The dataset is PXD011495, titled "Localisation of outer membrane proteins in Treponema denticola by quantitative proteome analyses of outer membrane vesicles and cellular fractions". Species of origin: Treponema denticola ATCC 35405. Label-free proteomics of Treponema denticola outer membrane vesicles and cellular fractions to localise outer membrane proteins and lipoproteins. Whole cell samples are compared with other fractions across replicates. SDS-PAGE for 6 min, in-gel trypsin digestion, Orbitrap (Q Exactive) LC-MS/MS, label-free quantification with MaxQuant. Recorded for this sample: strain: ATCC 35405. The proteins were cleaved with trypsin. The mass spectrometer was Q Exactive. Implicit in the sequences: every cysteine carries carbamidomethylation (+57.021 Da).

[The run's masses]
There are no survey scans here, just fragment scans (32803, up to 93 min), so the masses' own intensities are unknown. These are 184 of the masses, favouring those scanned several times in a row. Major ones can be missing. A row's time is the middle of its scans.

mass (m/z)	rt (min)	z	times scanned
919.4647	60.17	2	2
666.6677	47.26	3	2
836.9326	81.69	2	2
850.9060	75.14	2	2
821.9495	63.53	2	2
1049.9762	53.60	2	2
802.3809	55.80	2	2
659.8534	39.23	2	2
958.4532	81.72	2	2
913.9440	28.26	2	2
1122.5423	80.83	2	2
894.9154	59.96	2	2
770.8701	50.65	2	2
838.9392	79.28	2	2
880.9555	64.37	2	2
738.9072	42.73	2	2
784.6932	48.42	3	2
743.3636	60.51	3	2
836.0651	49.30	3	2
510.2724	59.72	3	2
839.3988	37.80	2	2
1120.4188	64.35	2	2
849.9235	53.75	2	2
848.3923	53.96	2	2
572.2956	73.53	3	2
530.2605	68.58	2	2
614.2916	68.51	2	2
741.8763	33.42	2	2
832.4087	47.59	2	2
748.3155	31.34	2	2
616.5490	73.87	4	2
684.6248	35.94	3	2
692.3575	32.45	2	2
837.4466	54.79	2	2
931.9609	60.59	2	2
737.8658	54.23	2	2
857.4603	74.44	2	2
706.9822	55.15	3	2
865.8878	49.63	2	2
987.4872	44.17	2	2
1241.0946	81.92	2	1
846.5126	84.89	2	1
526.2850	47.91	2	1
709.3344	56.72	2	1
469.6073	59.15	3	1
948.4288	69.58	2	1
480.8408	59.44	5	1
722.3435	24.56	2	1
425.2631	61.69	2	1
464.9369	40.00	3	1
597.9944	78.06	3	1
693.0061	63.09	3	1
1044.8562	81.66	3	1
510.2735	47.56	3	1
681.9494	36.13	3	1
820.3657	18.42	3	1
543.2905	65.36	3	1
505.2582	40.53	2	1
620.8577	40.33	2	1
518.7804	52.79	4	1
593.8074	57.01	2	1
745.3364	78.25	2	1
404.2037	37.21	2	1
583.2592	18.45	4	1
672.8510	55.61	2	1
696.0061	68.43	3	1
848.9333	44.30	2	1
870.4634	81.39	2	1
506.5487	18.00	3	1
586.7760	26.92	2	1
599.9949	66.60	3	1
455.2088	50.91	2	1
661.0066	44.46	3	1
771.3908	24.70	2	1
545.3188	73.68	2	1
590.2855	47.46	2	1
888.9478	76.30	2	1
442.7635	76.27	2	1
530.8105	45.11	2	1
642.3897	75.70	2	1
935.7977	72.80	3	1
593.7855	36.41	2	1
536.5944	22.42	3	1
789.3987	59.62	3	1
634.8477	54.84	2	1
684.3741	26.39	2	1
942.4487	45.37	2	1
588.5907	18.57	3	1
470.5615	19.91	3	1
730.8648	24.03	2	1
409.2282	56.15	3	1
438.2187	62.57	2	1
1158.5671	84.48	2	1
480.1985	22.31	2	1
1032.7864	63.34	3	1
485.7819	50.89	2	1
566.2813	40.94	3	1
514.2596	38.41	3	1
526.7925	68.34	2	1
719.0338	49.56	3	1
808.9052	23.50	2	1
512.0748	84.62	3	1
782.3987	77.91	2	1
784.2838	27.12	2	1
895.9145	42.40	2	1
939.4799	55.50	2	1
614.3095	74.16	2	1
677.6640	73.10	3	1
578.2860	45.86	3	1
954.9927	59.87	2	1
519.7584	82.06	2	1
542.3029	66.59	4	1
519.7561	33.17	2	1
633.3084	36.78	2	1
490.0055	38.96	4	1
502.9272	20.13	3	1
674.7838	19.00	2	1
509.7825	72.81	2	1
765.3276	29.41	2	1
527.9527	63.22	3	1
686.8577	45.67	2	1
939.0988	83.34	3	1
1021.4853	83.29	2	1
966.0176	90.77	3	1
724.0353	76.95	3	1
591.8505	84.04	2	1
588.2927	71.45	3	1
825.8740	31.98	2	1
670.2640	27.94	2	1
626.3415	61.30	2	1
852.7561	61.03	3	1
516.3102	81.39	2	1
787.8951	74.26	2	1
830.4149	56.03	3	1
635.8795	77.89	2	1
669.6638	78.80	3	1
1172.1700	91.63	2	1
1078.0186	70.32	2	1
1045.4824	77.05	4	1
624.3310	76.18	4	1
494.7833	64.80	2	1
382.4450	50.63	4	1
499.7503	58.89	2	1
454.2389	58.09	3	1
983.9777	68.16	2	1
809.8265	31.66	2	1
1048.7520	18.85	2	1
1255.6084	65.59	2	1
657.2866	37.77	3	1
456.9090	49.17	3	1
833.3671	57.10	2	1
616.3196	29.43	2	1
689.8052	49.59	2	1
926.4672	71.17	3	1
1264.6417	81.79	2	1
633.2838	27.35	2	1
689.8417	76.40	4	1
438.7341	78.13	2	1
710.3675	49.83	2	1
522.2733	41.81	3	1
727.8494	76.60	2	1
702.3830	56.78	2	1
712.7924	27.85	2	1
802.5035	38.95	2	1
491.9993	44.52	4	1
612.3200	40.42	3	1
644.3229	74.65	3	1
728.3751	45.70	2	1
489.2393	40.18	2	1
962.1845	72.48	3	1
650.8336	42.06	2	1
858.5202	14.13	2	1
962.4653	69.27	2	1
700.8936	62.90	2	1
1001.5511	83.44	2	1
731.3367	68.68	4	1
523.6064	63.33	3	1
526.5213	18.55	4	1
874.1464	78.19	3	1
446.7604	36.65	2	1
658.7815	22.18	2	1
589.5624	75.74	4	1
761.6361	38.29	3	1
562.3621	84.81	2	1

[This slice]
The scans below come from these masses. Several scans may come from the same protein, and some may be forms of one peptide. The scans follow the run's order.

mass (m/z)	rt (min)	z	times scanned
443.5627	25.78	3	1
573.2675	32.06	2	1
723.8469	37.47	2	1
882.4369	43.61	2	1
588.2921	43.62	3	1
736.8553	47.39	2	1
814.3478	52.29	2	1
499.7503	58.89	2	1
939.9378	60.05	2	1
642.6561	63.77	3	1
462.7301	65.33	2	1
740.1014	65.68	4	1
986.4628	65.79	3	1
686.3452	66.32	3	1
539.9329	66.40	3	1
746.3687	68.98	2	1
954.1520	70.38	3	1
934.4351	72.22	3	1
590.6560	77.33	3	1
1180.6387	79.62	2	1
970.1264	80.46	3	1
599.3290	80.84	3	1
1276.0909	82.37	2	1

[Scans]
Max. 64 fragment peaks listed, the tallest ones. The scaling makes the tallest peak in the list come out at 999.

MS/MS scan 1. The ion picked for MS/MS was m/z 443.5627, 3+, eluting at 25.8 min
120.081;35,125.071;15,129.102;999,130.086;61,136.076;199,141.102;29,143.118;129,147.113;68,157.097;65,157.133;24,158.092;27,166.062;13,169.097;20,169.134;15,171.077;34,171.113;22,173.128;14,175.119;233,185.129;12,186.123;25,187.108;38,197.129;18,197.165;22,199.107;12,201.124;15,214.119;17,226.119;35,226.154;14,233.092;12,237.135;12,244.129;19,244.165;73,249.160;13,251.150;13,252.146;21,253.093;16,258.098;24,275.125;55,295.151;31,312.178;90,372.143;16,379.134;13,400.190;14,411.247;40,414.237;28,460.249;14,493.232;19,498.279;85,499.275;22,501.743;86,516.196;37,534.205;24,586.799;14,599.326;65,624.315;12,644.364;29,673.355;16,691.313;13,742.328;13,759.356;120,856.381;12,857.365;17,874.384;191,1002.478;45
Candidate sequences:
1) GVGIKDCTSVHR, 99%
Peak identities:
mz,ion
129.102,a2+
143.118,internal-GI-CO
157.097,b2+
158.092,y1-NH3+
169.097,internal-SV-H2O
171.113,internal-GI
175.119,y1+
186.123,a3+
187.108,internal-SV
214.119,b3+
237.135,internal-VH
244.129,internal-KD
295.151,y2-NH3+
312.178,y2+
411.247,y3+
414.237,internal-GIKD
493.232,y8-NH3++
498.279,y4+
501.743,y8++
586.799,y10++
599.326,y5+
742.328,y6-NH3+
759.356,y6+
856.381,y7-H2O+
857.365,y7-NH3+
874.384,y7+
1002.478,y8+

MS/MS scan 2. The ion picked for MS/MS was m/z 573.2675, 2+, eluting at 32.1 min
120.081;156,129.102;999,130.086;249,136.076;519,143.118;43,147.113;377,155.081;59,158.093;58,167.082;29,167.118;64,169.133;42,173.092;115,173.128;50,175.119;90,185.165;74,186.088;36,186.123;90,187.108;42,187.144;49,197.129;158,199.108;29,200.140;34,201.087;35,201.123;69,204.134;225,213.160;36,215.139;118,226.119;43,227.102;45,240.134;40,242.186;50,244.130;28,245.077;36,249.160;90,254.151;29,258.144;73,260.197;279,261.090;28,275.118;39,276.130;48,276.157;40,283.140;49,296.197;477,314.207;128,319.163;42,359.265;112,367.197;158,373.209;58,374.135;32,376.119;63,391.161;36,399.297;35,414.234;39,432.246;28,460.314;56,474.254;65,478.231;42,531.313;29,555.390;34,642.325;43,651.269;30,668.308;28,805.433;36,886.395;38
Candidate sequences:
1) KMEDFQYGK, 99%
Peak identities:
mz,ion
120.081,F immonium
129.102,y1-H2O+
130.086,y1-NH3+
136.076,Y immonium
147.113,y1+
186.123,y2-H2O+
187.108,y2-NH3+
204.134,y2+
367.197,y3+
376.119,internal-MED
391.161,internal-DFQ
478.231,y4-NH3+
642.325,y5+
886.395,y7+

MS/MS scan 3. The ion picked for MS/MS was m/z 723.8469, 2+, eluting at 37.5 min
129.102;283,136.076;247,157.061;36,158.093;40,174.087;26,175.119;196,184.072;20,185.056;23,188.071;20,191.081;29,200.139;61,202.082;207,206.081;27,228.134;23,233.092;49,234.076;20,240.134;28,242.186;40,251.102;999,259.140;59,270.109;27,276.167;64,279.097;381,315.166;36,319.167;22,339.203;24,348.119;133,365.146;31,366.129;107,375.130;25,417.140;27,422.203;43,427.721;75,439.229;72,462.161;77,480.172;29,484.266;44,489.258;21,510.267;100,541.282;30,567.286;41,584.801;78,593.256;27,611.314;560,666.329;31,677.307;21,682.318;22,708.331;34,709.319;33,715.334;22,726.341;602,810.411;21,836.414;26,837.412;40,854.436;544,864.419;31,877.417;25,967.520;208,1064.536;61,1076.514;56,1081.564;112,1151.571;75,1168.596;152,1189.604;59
Candidate sequences:
1) DYSNLKDTAYTR, 99%
Peak identities:
mz,ion
136.076,Y immonium
158.093,y1-NH3+
174.087,internal-SN-CO
175.119,y1+
184.072,internal-SN-H2O
200.139,internal-NL-CO
202.082,internal-SN
228.134,internal-NL
242.186,internal-LK
251.102,a2+
259.140,y2-NH3+
276.167,y2+
279.097,b2+
315.166,internal-SNL
348.119,b3-H2O+
365.146,internal-YSN
366.129,b3+
422.203,y3-NH3+
427.721,y7++
439.229,y3+
462.161,b4-H2O+
480.172,b4+
484.266,y8++
510.267,y4+
541.282,y9++
584.801,y10++
593.256,b5+
611.314,y5+
666.329,y11++
708.331,y6-H2O+
709.319,y6-NH3+
715.334,prec-NH3++
726.341,y6+
837.412,y7-NH3+
854.436,y7+
967.520,y8+
1064.536,y9-NH3+
1081.564,y9+
1151.571,y10-NH3+
1168.596,y10+
Another precursor seems to contribute: KQLGAASIAECAAR, 2+, precursor 723.38. Ions: y6+ 677.307, y8+ 877.417, y11+ 1076.514, y12+ 1189.604

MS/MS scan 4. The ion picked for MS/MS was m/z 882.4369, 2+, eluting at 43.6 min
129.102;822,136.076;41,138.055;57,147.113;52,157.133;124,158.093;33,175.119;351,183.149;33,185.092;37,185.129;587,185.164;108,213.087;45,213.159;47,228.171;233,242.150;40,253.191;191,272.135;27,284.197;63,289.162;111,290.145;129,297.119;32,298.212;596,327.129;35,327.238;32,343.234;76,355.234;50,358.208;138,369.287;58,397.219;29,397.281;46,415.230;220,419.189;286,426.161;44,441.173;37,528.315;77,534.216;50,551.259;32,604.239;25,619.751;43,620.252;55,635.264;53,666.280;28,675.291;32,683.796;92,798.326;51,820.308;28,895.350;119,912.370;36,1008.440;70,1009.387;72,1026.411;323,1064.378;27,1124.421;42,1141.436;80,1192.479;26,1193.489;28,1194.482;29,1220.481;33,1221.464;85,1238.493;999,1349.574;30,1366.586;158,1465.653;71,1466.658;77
Candidate sequences:
1) LAIVKPDNNYTDEDR via the M+1 peak, 99%
Peak identities:
mz,ion
136.076,Y immonium
157.133,a2+
158.093,y1-NH3+
175.119,y1+
185.092,internal-PD-CO
185.129,b2+
185.164,internal-IV-CO
213.087,internal-PD
213.159,internal-IV
228.171,internal-VK
272.135,y2-H2O+
284.197,internal-AIV
290.145,y2+
298.212,b3+
327.129,internal-PDN
369.287,a4+
397.281,b4+
419.189,y3+
441.173,internal-PDNN
534.216,y4+
604.239,internal-PDNNY
619.751,y10++
620.252,y10++ isotope
635.264,y5+
683.796,y11++
798.326,y6+
895.350,y7-NH3+
912.370,y7+
1009.387,y8-NH3+
1026.411,y8+
1124.421,y9-NH3+
1141.436,y9+
1220.481,y10-H2O+
1221.464,y10-NH3+
1238.493,y10+
1366.586,y11+
1465.653,y12+
1466.658,y12+ isotope

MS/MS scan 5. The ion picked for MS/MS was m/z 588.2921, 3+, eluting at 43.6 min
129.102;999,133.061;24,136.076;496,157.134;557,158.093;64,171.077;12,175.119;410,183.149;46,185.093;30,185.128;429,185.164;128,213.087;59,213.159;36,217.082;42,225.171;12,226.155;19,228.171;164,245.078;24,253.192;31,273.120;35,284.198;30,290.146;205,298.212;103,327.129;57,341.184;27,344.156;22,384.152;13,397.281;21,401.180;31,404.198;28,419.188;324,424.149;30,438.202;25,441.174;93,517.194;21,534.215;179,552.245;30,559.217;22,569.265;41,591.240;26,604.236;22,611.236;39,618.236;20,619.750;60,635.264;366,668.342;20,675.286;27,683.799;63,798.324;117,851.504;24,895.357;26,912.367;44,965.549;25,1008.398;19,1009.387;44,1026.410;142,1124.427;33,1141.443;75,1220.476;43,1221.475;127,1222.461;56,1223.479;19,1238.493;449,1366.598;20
Candidate sequences:
1) LAIVKPDNNYTDEDR, 99%
Peak identities:
mz,ion
136.076,Y immonium
157.134,a2+
158.093,y1-NH3+
175.119,y1+
185.093,internal-PD-CO
185.128,b2+
185.164,internal-IV-CO
213.087,internal-PD
213.159,internal-IV
217.082,internal-TD
226.155,internal-KP
228.171,internal-VK
245.078,internal-DE
273.120,y2-NH3+
284.198,internal-AIV
290.146,y2+
298.212,b3+
327.129,internal-PDN
341.184,internal-KPD
397.281,b4+
401.180,y3-H2O+
419.188,y3+
441.174,internal-PDNN
517.194,y4-NH3+
534.215,y4+
604.236,internal-PDNNY
611.236,y10-NH3++
618.236,y5-NH3+
619.750,y10++
635.264,y5+
675.286,y11-NH3++
683.799,y11++
798.324,y6+
851.504,b8+
912.367,y7+
965.549,b9+
1008.398,y8-H2O+
1009.387,y8-NH3+
1026.410,y8+
1124.427,y9-NH3+
1141.443,y9+
1220.476,y10-H2O+
1221.475,y10-NH3+
1238.493,y10+
1366.598,y11+

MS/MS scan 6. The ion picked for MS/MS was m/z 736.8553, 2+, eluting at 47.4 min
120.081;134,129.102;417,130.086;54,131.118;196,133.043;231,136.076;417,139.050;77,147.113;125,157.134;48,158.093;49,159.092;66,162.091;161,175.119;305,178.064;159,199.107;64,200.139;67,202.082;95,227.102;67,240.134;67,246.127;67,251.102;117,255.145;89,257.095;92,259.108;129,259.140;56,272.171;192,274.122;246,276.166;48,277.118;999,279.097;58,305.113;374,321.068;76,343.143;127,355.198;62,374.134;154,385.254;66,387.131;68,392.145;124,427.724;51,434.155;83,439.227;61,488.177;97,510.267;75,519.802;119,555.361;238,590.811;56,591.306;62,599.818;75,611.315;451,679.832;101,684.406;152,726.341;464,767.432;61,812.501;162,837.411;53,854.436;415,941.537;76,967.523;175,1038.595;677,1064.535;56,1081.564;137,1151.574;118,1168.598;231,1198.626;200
Against scan 3, the neutral mass is about 26.02 Da heavier. Recurring here: that scan's y4+, y5+, y6+, y7+, y7++, y8+, y9+ and y10+. Moved by the same mass: scan 3's b2+ to 305.113, b3+ to 392.145.
Candidate sequences:
1) [+26.0157]-DYSNLKDTAYTR, 90%
Peak identities:
mz,ion
136.076,Y immonium
158.093,y1-NH3+
175.119,y1+
202.082,internal-SN
251.102,internal-YS
259.140,y2-NH3+
276.166,y2+
277.118,a2+
305.113,b2+
374.134,b3-H2O+
392.145,b3+
427.724,y7++
439.227,y3+
488.177,b4-H2O+
510.267,y4+
611.315,y5+
726.341,y6+
837.411,y7-NH3+
854.436,y7+
967.523,y8+
1064.535,y9-NH3+
1081.564,y9+
1151.574,y10-NH3+
1168.598,y10+

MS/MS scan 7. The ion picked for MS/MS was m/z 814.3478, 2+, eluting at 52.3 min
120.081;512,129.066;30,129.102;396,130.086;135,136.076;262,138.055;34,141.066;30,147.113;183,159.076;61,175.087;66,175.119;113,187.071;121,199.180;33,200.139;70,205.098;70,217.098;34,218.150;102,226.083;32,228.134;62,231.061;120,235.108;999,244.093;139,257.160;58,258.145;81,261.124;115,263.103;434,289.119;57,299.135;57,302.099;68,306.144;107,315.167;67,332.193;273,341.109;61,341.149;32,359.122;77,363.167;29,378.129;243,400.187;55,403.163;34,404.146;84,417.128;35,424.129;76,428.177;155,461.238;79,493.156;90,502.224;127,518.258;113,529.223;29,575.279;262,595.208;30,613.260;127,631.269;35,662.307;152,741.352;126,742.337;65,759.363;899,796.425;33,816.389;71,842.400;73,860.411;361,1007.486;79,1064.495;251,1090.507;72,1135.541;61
Candidate sequences:
1) DFDDAGFTPSGGEGQK, 99%
Peak identities:
mz,ion
120.081,F immonium
129.066,internal-AG
129.102,y1-H2O+
130.086,y1-NH3+
147.113,y1+
159.076,internal-DA-CO
187.071,internal-DA
205.098,internal-GF
231.061,internal-DD
235.108,a2+
244.093,internal-DAG
257.160,y2-H2O+
258.145,y2-NH3+
263.103,b2+
299.135,internal-PSGG
302.099,internal-DDA
306.144,internal-GFT
315.167,y3-NH3+
332.193,y3+
359.122,internal-DDAG
378.129,b3+
428.177,internal-PSGGE
461.238,y4+
493.156,b4+
518.258,y5+
575.279,y6+
662.307,y7+
741.352,y8-H2O+
742.337,y8-NH3+
759.363,y8+
842.400,y9-H2O+
860.411,y9+
1007.486,y10+
1064.495,y11+
1135.541,y12+

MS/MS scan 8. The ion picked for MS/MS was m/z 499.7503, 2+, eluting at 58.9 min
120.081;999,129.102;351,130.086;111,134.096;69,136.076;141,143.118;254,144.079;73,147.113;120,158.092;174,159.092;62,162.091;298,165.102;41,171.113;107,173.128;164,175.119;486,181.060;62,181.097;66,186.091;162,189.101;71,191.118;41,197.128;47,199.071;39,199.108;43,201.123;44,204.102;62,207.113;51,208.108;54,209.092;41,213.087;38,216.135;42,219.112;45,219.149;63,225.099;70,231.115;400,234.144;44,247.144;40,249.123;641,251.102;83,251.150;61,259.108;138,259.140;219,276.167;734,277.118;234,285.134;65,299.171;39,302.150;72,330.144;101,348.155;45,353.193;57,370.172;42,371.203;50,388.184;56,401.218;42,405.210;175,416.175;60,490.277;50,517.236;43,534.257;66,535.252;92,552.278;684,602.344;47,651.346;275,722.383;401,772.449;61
Candidate sequences:
1) EFAVFETR, 99%
Peak identities:
mz,ion
120.081,F immonium
143.118,internal-AV-CO
158.092,y1-NH3+
171.113,internal-AV
175.119,y1+
191.118,internal-FA-CO
219.112,internal-FA
219.149,internal-VF-CO
247.144,internal-VF
249.123,a2+
259.108,b2-H2O+
259.140,y2-NH3+
276.167,y2+
277.118,b2+
330.144,b3-H2O+
348.155,b3+
388.184,y3-NH3+
405.210,y3+
535.252,y4-NH3+
552.278,y4+
651.346,y5+
722.383,y6+

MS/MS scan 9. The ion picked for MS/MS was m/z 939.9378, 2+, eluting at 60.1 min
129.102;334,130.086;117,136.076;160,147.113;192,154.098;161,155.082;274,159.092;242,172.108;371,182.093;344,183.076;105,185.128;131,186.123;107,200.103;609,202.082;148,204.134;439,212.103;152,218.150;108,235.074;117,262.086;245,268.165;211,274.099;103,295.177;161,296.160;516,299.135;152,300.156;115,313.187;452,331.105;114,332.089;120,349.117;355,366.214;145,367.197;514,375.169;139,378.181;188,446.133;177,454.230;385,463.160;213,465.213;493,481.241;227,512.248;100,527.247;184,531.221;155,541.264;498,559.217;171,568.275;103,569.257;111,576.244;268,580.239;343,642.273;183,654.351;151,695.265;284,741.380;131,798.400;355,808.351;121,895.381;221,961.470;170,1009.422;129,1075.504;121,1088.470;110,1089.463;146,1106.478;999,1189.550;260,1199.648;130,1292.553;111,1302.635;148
Candidate sequences:
1) NSM[+15.9949]NLINNYGSLSSYGK via the M+1 peak, 99%
Peak identities:
mz,ion
129.102,y1-H2O+
130.086,y1-NH3+
136.076,Y immonium
147.113,y1+
186.123,y2-H2O+
202.082,b2+
204.134,y2+
331.105,b3-H2O+
332.089,b3-NH3+
349.117,b3+
367.197,y3+
375.169,internal-M[+15.9949]NL
446.133,b4-NH3+
454.230,y4+
463.160,b4+
481.241,y9++
512.248,b5-CH4SO+
541.264,y5+
559.217,b5-NH3+
576.244,b5+
654.351,y6+
741.380,y7+
798.400,y8+
961.470,y9+
1075.504,y10+
1189.550,y11+
1302.635,y12+

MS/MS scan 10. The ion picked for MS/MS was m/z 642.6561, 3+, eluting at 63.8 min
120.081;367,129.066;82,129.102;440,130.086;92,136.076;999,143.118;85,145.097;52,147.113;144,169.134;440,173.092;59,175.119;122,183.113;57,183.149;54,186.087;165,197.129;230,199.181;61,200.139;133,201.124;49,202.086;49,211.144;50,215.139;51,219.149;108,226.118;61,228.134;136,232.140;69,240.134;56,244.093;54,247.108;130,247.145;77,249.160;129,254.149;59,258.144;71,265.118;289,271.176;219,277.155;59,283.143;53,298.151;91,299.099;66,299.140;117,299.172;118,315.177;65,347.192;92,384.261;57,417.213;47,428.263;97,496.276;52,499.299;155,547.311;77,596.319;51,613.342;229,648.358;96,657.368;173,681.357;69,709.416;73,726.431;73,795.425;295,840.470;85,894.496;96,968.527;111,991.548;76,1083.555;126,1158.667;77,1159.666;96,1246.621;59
Candidate sequences:
1) EKAAYFYIEEGSYNLK via the M+1 peak, 35%
2) none of these, 65%
Peak identities:
mz,ion
120.081,F immonium
129.102,y1-H2O+
130.086,y1-NH3+
136.076,Y immonium
147.113,y1+
240.134,b2-H2O+
258.144,b2+
271.176,internal-KAA
681.357,y6+

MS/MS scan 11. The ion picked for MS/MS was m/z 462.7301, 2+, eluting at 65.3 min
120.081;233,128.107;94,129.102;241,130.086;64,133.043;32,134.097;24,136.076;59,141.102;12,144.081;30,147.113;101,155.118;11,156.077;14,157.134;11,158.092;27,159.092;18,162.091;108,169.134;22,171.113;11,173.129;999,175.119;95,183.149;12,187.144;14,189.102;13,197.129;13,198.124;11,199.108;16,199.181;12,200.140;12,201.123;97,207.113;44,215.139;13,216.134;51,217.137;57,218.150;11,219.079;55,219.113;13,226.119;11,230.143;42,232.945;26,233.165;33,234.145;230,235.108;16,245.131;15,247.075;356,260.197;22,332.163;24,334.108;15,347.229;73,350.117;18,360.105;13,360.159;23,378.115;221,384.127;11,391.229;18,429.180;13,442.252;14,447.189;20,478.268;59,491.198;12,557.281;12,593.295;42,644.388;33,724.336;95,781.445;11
Candidate sequences:
1) SIMDMISK, 99%
Peak identities:
mz,ion
129.102,y1-H2O+
130.086,y1-NH3+
147.113,y1+
173.129,a2+
201.123,b2+
216.134,y2-H2O+
217.137,internal-IM-CO
219.079,internal-MD-CO
234.145,y2+
245.131,internal-IM
247.075,internal-MD
332.163,b3+
347.229,y3+
360.159,internal-IMD
378.115,internal-MDM
429.180,b4-H2O+
447.189,b4+
478.268,y4+
491.198,internal-IMDM
593.295,y5+
724.336,y6+

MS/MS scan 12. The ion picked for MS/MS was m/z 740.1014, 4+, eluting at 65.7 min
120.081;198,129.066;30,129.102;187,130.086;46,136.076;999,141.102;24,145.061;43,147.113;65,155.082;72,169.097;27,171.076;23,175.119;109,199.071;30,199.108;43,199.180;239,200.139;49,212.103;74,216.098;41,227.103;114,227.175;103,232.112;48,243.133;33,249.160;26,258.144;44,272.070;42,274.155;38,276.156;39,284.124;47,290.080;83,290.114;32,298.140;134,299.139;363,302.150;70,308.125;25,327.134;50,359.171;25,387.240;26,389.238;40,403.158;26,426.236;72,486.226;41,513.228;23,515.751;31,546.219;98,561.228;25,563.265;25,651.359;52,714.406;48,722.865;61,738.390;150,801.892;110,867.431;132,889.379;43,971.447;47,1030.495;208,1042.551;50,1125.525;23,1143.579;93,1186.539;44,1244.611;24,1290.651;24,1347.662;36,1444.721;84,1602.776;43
Candidate sequences:
1) YYSGAPEAKPADFDPGFLYESGQYKR via the M+1 peak, 90%
Peak identities:
mz,ion
120.081,F immonium
129.066,internal-GA
136.076,Y immonium
141.102,internal-AP-CO
145.061,internal-SG
155.082,internal-PG
169.097,internal-AP
175.119,y1+
199.108,internal-PE-CO
200.139,internal-AK
216.098,internal-SGA
227.103,internal-PE
284.124,internal-PAD
290.114,internal-YSG-H2O
298.140,internal-APE
299.139,a2+
302.150,internal-PGF
308.125,internal-YSG
327.134,b2+
426.236,internal-PEAK
515.751,y8++
546.219,internal-PADFD
651.359,y5+
722.865,y12++
738.390,y6+
867.431,y7+
1030.495,y8+
1143.579,y9+
1290.651,y10+
1347.662,y11+
1444.721,y12+

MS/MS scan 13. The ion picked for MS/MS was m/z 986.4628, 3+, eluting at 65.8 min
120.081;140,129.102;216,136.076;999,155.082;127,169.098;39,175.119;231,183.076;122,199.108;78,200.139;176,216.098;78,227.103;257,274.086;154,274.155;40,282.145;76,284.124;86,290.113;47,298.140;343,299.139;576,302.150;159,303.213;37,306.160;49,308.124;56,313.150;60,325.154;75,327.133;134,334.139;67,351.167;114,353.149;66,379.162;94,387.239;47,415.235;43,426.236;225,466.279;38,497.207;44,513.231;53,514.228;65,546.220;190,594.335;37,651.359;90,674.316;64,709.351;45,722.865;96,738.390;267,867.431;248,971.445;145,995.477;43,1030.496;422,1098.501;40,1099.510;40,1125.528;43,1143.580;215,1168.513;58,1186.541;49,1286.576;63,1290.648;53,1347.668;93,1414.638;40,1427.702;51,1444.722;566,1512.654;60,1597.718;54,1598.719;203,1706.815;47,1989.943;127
Candidate sequences:
1) YYSGAPEAKPADFDPGFLYESGQYKR via the M+1 peak, 99%
Peak identities:
mz,ion
120.081,F immonium
136.076,Y immonium
155.082,internal-PG
169.098,internal-AP
175.119,y1+
199.108,internal-PE-CO
200.139,internal-AK
216.098,internal-SGA
227.103,internal-PE
284.124,internal-PAD
290.113,internal-YSG-H2O
298.140,internal-APE
299.139,a2+
302.150,internal-PGF
303.213,y2+
308.124,internal-YSG
313.150,internal-SGAP
327.133,b2+
334.139,internal-ADF
379.162,internal-YSGA
415.235,internal-PGFL
426.236,internal-PEAK
466.279,y3+
546.220,internal-PADFD
594.335,y4+
651.359,y5+
722.865,y12++
738.390,y6+
867.431,y7+
995.477,y17++
1030.496,y8+
1143.580,y9+
1290.648,y10+
1347.668,y11+
1427.702,y12-NH3+
1444.722,y12+
1512.654,b14+
1706.815,y14+
1989.943,y17+

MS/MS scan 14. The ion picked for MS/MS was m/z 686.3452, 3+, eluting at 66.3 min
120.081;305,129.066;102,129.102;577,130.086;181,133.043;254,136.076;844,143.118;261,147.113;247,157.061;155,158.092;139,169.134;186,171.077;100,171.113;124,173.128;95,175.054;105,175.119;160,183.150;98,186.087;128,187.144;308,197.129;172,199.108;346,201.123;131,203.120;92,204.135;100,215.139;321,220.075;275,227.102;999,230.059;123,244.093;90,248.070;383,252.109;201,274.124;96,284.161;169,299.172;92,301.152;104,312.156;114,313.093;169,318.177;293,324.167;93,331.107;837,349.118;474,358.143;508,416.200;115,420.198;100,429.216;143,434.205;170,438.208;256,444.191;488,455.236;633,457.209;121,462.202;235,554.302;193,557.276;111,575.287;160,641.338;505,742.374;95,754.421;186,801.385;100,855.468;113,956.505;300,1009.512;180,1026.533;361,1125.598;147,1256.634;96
Candidate sequences:
1) CSTIIPEMVGNTISVHNGK, 99%
Peak identities:
mz,ion
129.102,y1-H2O+
130.086,y1-NH3+
133.043,a1+
147.113,y1+
173.128,internal-IS-CO
187.144,internal-TI-CO
197.129,internal-TI-H2O
199.108,internal-PE-CO
201.123,internal-IS
204.135,y2+
215.139,internal-TI
220.075,a2+
227.102,internal-PE
230.059,b2-H2O+
248.070,b2+
252.109,internal-HN
301.152,y3-NH3+
318.177,y3+
324.167,internal-SVH
331.107,b3-H2O+
349.118,b3+
358.143,internal-PEM
434.205,a4+
438.208,y4-NH3+
444.191,b4-H2O+
455.236,y4+
457.209,internal-PEMV
462.202,b4+
554.302,y5+
557.276,b5-H2O+
575.287,b5+
641.338,y6+
754.421,y7+
801.385,b7+
855.468,y8+
1009.512,y10-NH3+
1026.533,y10+
1125.598,y11+
1256.634,y12+

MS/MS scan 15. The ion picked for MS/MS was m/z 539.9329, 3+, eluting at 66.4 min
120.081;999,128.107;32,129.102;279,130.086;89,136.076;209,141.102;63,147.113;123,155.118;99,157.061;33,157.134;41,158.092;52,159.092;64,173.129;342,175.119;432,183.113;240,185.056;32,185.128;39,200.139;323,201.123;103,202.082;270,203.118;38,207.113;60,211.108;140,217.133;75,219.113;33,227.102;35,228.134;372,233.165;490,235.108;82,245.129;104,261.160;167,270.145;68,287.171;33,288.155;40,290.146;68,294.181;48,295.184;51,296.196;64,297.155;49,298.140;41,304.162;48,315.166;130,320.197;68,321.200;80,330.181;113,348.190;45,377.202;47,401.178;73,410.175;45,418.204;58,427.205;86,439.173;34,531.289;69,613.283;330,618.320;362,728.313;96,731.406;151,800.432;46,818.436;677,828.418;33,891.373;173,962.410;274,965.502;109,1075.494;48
Candidate sequences:
1) LNISNIAYDWHDR via the M+1 peak, 95%
2) LNSINIAYDWHDR via the M+1 peak, 5%
Peak identities, taking the likeliest candidate:
mz,ion
136.076,Y immonium
158.092,y1-NH3+
159.092,W immonium
175.119,y1+
200.139,a2+
211.108,b2-NH3+
228.134,b2+
290.146,y2+
297.155,internal-NIS-H2O
298.140,y4-H2O++
315.166,internal-NIS
348.190,internal-IAY
410.175,y3-NH3+
427.205,y3+
439.173,internal-DWH
613.283,y4+
728.313,y5+
891.373,y6+
962.410,y7+
1075.494,y8+

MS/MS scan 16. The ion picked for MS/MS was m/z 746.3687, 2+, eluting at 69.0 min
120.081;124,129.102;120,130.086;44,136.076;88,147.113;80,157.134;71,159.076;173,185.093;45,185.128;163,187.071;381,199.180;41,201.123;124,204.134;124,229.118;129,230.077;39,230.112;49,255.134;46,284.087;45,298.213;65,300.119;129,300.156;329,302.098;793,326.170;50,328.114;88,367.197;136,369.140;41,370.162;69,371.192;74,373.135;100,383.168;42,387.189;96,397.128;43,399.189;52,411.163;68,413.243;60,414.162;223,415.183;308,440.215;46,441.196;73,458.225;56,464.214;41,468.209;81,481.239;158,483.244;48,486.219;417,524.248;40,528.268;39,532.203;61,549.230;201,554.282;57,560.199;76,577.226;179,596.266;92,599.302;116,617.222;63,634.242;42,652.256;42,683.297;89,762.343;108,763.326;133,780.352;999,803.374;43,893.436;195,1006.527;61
Candidate sequences:
1) DADLALIPSDNYGK, 99%
Peak identities:
mz,ion
129.102,y1-H2O+
130.086,y1-NH3+
136.076,Y immonium
147.113,y1+
157.134,internal-LA-CO
159.076,a2+
185.093,internal-PS
185.128,internal-LA
187.071,b2+
201.123,internal-DL-CO
204.134,y2+
229.118,internal-DL
230.077,internal-DN
284.087,b3-H2O+
298.213,internal-LAL
300.119,internal-PSD
300.156,internal-ADL
302.098,b3+
367.197,y3+
371.192,internal-ADLA
387.189,a4+
414.162,internal-PSDN
415.183,b4+
458.225,a5+
464.214,y4-NH3+
468.209,b5-H2O+
481.239,y4+
486.219,b5+
577.226,internal-PSDNY
596.266,y5+
599.302,b6+
634.242,internal-PSDNYG
683.297,y6+
762.343,y7-H2O+
763.326,y7-NH3+
780.352,y7+
893.436,y8+
1006.527,y9+

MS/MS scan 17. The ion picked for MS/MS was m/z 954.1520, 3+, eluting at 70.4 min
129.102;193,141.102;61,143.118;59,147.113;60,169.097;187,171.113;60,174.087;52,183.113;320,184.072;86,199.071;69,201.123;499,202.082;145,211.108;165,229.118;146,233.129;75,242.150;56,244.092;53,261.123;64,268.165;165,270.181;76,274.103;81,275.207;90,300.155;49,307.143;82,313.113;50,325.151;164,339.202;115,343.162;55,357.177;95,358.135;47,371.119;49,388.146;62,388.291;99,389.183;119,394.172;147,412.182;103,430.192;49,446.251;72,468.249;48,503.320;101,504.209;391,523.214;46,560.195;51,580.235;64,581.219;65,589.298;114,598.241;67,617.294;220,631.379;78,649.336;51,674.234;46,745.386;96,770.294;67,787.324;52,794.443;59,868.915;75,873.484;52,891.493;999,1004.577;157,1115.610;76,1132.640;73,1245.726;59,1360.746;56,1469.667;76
Candidate sequences:
1) EVNSEGLVLNSDNQDIQIPYQDIKK via the M+1 peak, 98%
Peak identities:
mz,ion
129.102,y1-H2O+
143.118,internal-GL-CO
147.113,y1+
171.113,internal-GL
174.087,internal-NS-CO
184.072,internal-NS-H2O
201.123,a2+
202.082,internal-NS
211.108,b2-H2O+
229.118,b2+
233.129,internal-PY-CO
242.150,internal-IQ
244.092,internal-QD
261.123,internal-PY
270.181,internal-GLV
274.103,internal-SEG
275.207,y2+
300.155,internal-EGL
325.151,b3-H2O+
339.202,internal-QIP
343.162,b3+
357.177,internal-QDI
358.135,internal-DNQ
388.146,internal-NSEG
388.291,y3+
389.183,internal-PYQ
412.182,b4-H2O+
430.192,b4+
446.251,y7++
503.320,y4+
504.209,internal-PYQD
598.241,b6-H2O+
617.294,internal-PYQDI
631.379,y5+
745.386,internal-PYQDIK
794.443,y6+
873.484,y7-H2O+
891.493,y7+
1004.577,y8+
1115.610,y9-NH3+
1132.640,y9+
1245.726,y10+
1360.746,y11+

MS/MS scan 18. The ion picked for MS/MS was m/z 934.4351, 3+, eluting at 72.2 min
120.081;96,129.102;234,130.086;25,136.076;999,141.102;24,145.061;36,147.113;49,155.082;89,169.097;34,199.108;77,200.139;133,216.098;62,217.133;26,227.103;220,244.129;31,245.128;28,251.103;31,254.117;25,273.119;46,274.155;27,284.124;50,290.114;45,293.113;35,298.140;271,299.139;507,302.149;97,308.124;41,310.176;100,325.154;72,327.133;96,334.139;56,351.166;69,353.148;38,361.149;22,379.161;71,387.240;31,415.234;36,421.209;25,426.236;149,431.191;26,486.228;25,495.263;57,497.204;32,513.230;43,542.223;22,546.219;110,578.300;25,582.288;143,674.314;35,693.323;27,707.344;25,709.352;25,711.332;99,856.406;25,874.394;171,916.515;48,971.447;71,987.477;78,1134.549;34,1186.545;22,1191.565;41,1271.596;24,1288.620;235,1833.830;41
Candidate sequences:
1) YYSGAPEAKPADFDPGFLYESGQYK via the M+1 peak, 99%
Peak identities:
mz,ion
120.081,F immonium
129.102,y1-H2O+
130.086,y1-NH3+
136.076,Y immonium
141.102,internal-AP-CO
145.061,internal-SG
147.113,y1+
155.082,internal-PG
169.097,internal-AP
199.108,internal-PE-CO
200.139,internal-AK
216.098,internal-SGA
227.103,internal-PE
251.103,internal-YS
273.119,internal-SGQ
284.124,internal-PAD
290.114,internal-YSG-H2O
293.113,internal-YE
298.140,internal-APE
299.139,a2+
302.149,internal-PGF
308.124,internal-YSG
310.176,y2+
327.133,b2+
334.139,internal-ADF
379.161,internal-YSGA
415.234,internal-PGFL
421.209,y3-NH3+
426.236,internal-PEAK
431.191,internal-PADF
542.223,b5+
546.219,internal-PADFD
578.300,internal-PGFLY
582.288,y5+
693.323,y6-H2O+
707.344,internal-PGFLYE
711.332,y6+
874.394,y7+
987.477,y8+
1134.549,y9+
1191.565,y10+
1271.596,y11-NH3+
1288.620,y11+
1833.830,y16+

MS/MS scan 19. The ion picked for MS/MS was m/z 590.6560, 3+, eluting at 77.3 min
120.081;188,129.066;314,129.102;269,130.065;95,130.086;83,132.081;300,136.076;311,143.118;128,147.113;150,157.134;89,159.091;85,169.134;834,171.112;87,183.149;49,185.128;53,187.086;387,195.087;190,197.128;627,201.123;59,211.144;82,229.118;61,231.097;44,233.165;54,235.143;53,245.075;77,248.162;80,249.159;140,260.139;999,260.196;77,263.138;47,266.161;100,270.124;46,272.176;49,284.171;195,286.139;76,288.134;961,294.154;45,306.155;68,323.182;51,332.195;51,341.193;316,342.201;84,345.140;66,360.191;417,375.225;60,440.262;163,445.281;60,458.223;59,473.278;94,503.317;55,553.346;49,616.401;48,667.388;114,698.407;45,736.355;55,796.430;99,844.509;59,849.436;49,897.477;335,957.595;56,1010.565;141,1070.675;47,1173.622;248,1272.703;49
Candidate sequences:
1) TWIPVYITENLVGHK, 99%
Peak identities:
mz,ion
129.102,y1-H2O+
130.086,y1-NH3+
136.076,Y immonium
147.113,y1+
159.091,W immonium
169.134,internal-PV-CO
183.149,internal-IP-CO
195.087,internal-GH
197.128,internal-PV
211.144,internal-IP
231.097,internal-TE
235.143,internal-VY-CO
260.139,a2+
263.138,internal-VY
266.161,y2-H2O+
270.124,b2-H2O+
284.171,y2+
288.134,b2+
294.154,internal-VGH
323.182,y3-H2O+
341.193,y3+
345.140,internal-TEN
360.191,internal-PVY
440.262,y4+
458.223,internal-ITEN
473.278,internal-IPVY
553.346,y5+
667.388,y6+
796.430,y7+
897.477,y8+
1010.565,y9+
1173.622,y10+
1272.703,y11+
Another precursor seems to contribute: ALFLLDMETK, 2+, precursor 590.82. Ions: b2+ 185.128, y2+ 248.162, b3+ 332.195, b4+ 445.281, y6+ 736.355, y7+ 849.436

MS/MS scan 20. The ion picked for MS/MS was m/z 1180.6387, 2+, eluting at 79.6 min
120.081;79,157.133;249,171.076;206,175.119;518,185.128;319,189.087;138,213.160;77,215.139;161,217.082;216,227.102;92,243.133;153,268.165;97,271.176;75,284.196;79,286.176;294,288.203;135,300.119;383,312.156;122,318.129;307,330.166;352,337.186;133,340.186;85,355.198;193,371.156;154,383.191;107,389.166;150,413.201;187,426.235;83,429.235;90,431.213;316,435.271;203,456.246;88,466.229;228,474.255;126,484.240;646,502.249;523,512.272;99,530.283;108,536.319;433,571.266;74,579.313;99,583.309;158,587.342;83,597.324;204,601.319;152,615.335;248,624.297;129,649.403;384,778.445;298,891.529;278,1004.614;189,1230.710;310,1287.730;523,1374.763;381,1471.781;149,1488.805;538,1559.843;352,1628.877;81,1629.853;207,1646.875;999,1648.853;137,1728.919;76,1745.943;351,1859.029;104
Candidate sequences:
1) AITSELVSANSGPEIIEITFIR, 99%
Peak identities:
mz,ion
120.081,F immonium
157.133,a2+
171.076,internal-TS-H2O
175.119,y1+
185.128,b2+
189.087,internal-TS
213.160,internal-LV
215.139,internal-IT
217.082,internal-SE
227.102,internal-PE
243.133,internal-EL
268.165,b3-H2O+
271.176,y2-NH3+
286.176,b3+
288.203,y2+
300.119,internal-TSE-H2O
312.156,internal-SEL-H2O
318.129,internal-TSE
330.166,internal-SEL
340.186,internal-PEI
355.198,b4-H2O+
371.156,internal-SGPE
429.235,internal-SELV
431.213,internal-ITSE
435.271,y3+
474.255,a5+
484.240,b5-H2O+
502.249,b5+
536.319,y4+
587.342,a6+
597.324,b6-H2O+
615.335,b6+
649.403,y5+
778.445,y6+
891.529,y7+
1004.614,y8+
1230.710,y10+
1287.730,y11+
1374.763,y12+
1471.781,y13-NH3+
1488.805,y13+
1559.843,y14+
1628.877,y15-H2O+
1629.853,y15-NH3+
1646.875,y15+
1728.919,y16-NH3+
1745.943,y16+
1859.029,y17+

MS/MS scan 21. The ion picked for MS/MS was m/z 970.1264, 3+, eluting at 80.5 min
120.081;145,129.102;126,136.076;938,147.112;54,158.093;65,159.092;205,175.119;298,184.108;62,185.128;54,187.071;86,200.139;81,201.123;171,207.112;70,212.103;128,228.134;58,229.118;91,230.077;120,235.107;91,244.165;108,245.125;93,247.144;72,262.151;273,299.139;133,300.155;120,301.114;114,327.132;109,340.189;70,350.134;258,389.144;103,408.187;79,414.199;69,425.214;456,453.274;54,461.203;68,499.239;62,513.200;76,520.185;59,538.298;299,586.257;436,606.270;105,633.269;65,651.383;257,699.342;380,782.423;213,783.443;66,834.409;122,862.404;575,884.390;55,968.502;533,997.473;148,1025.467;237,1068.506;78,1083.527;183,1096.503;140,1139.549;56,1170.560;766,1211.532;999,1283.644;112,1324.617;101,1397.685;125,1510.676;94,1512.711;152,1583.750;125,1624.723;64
Candidate sequences:
1) AERNDIYYADIADNISDWMLLYSR via the M+1 peak, 99%
Peak identities:
mz,ion
136.076,Y immonium
158.093,y1-NH3+
159.092,W immonium
175.119,y1+
185.128,internal-IA
187.071,internal-AD
200.139,internal-NI-CO
201.123,internal-IS
207.112,internal-YA-CO
228.134,internal-NI
229.118,internal-DI
230.077,internal-ND
235.107,internal-YA
245.125,y2-NH3+
262.151,y2+
299.139,internal-YY-CO
300.155,internal-ADI
301.114,internal-ADN
327.132,internal-YY
350.134,internal-YAD
389.144,internal-SDW
408.187,y3-NH3+
414.199,internal-IADN
425.214,y3+
513.200,internal-YYAD
520.185,internal-SDWM
538.298,y4+
586.257,b5+
606.270,b10++
651.383,y5+
699.342,b6+
782.423,y6+
834.409,a7+
862.404,b7+
968.502,y7+
997.473,a8+
1025.467,b8+
1068.506,a9+
1083.527,y8+
1096.503,b9+
1170.560,y9+
1211.532,b10+
1283.644,y10+
1324.617,b11+
1397.685,y11+
1510.676,b13+
1512.711,y12+
1583.750,y13+
1624.723,b14+

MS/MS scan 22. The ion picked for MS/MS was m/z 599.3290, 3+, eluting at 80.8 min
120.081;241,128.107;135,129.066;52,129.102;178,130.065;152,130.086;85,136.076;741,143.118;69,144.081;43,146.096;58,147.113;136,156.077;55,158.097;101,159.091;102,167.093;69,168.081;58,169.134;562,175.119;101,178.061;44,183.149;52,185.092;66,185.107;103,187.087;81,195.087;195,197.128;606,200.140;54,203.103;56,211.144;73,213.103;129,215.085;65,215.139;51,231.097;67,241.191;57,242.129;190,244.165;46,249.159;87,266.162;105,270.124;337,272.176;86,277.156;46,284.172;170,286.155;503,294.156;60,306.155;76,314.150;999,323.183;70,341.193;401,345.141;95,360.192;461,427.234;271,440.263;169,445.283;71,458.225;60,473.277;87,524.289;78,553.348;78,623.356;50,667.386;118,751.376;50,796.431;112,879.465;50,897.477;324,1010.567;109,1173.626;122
Compared with scan 19, the neutral mass is about 26.02 Da heavier. Shared peaks include scan 19's y3+, y4+, y5+, y6+, y7+, y8+, y9+ and y10+. Moved by the same mass: that scan's b2+ to 314.150.
Candidate sequences:
1) [+26.0157]-TWIPVYITENLVGHK, 85%
2) none of these, 15%
Peak identities:
mz,ion
129.102,y1-H2O+
130.086,y1-NH3+
136.076,Y immonium
147.113,y1+
159.091,W immonium
167.093,internal-GH-CO
169.134,internal-PV-CO
183.149,internal-IP-CO
195.087,internal-GH
197.128,internal-PV
203.103,internal-TE-CO
211.144,internal-IP
215.139,internal-IT
231.097,internal-TE
249.159,internal-YI-CO
266.162,y2-H2O+
277.156,internal-YI
284.172,y2+
286.155,a2+
294.156,internal-VGH
314.150,b2+
323.183,y3-H2O+
341.193,y3+
345.141,internal-TEN
360.192,internal-PVY
427.234,b3+
440.263,y4+
458.225,internal-ITEN
473.277,internal-IPVY
524.289,b4+
553.348,y5+
623.356,b5+
667.386,y6+
796.431,y7+
879.465,y8-H2O+
897.477,y8+
1010.567,y9+
1173.626,y10+

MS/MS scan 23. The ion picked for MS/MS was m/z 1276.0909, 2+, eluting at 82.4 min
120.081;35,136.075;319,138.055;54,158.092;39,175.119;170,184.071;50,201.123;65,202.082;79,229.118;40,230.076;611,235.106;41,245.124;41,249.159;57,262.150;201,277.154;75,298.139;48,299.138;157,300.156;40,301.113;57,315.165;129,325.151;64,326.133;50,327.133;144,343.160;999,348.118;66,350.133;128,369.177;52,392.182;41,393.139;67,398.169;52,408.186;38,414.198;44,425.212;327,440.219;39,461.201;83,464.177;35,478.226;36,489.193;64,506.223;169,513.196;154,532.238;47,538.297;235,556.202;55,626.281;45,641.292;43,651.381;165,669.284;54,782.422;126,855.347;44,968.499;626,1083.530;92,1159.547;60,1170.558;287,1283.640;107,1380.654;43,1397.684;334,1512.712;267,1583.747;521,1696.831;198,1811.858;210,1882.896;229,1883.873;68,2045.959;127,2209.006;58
Candidate sequences:
1) NDIYYADIADNISDWMLLYSR, 99%
Peak identities:
mz,ion
136.075,Y immonium
158.092,y1-NH3+
175.119,y1+
201.123,internal-IS
202.082,a2+
229.118,internal-DI
230.076,b2+
235.106,internal-YA
245.124,y2-NH3+
249.159,internal-IY-CO
262.150,y2+
277.154,internal-IY
299.138,internal-YY-CO
300.156,internal-ADI
301.113,internal-ADN
315.165,a3+
325.151,b3-H2O+
326.133,b3-NH3+
327.133,internal-YY
343.160,b3+
350.133,internal-YAD
392.182,internal-DIY
398.169,internal-YYA
408.186,y3-NH3+
414.198,internal-IADN
425.212,y3+
440.219,internal-IYY
478.226,a4+
489.193,b4-NH3+
506.223,b4+
513.196,internal-YYAD
538.297,y4+
641.292,a5+
651.381,y5+
669.284,b5+
782.422,y6+
855.347,b7+
968.499,y7+
1083.530,y8+
1170.558,y9+
1283.640,y10+
1380.654,y11-NH3+
1397.684,y11+
1512.712,y12+
1583.747,y13+
1696.831,y14+
1811.858,y15+
1882.896,y16+
2045.959,y17+
2209.006,y18+

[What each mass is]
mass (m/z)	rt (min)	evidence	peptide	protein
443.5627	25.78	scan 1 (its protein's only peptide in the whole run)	GVGIKDCTSVHR	rimP (rests on one peptide)
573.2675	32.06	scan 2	KMEDFQYGK	ABC transporter, ATP-binding/permease protein, HlyB family (Q73QX8)
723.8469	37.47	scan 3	DYSNLKDTAYTR	Lipoprotein (Q73PJ6)
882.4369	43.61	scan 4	LAIVKPDNNYTDEDR via the M+1 peak	Lipoprotein (Q73PJ6)
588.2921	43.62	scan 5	LAIVKPDNNYTDEDR	Lipoprotein (Q73PJ6)
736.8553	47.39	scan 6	[+26.0157]-DYSNLKDTAYTR	Lipoprotein (Q73PJ6)
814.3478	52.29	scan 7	DFDDAGFTPSGGEGQK	ABC transporter, ATP-binding/permease protein, HlyB family (Q73QX8)
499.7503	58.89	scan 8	EFAVFETR	Lipoprotein (Q73PJ6)
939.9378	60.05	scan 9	NSM[+15.9949]NLINNYGSLSSYGK via the M+1 peak	Lipoprotein (Q73PJ6)
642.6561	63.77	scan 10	EKAAYFYIEEGSYNLK via the M+1 peak (only a guess)	Lipoprotein (Q73PJ6), if the peptide is right
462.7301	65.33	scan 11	SIMDMISK	Lipoprotein (Q73PJ6)
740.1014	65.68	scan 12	YYSGAPEAKPADFDPGFLYESGQYKR via the M+1 peak	Lipoprotein (Q73PJ6)
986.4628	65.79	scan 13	YYSGAPEAKPADFDPGFLYESGQYKR via the M+1 peak	Lipoprotein (Q73PJ6)
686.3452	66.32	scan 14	CSTIIPEMVGNTISVHNGK	rpsS
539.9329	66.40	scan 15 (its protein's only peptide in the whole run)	LNISNIAYDWHDR via the M+1 peak	Uncharacterized protein (Q73LP8) (rests on one peptide)
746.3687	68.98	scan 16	DADLALIPSDNYGK	Lipoprotein (Q73PJ6)
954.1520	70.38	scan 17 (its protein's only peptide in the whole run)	EVNSEGLVLNSDNQDIQIPYQDIKK via the M+1 peak	rimP (rests on one peptide)
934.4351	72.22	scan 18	YYSGAPEAKPADFDPGFLYESGQYK via the M+1 peak	Lipoprotein (Q73PJ6)
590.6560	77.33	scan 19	TWIPVYITENLVGHK	rpsS
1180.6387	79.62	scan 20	AITSELVSANSGPEIIEITFIR	Lipoprotein (Q73PJ6)
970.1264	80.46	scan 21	AERNDIYYADIADNISDWMLLYSR via the M+1 peak	Lipoprotein (Q73PJ6)
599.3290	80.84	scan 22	[+26.0157]-TWIPVYITENLVGHK	rpsS
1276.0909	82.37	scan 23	NDIYYADIADNISDWMLLYSR	Lipoprotein (Q73PJ6)

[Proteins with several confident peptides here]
- Scans 1 and 17: 2 peptides of Ribosome maturation factor RimP (rimP, Q73NP4). These scans cover residues 49-60 and 119-143 of its 148 residues.
- Scans 2 and 7: 2 peptides of ABC transporter, ATP-binding/permease protein, HlyB family (TDE_0315, Q73QX8). These scans cover residues 205-213 and 477-492 of its 594 residues.
- Scans 3, 4, 5, 6, 8, 9, 11, 12, 13, 16, 18, 20, 21 and 23: 11 peptides of Lipoprotein (TDE_0803, Q73PJ6). These scans cover residues 67-98, 115-134, 286-300, 304-325, 339-352, 426-451 and 461-477 of its 492 residues. Scan 10 may belong here too.
- Scans 14, 19 and 22: 2 peptides of Small ribosomal subunit protein uS19 (rpsS, Q73PM8). These scans cover residues 37-70 of its 92 residues.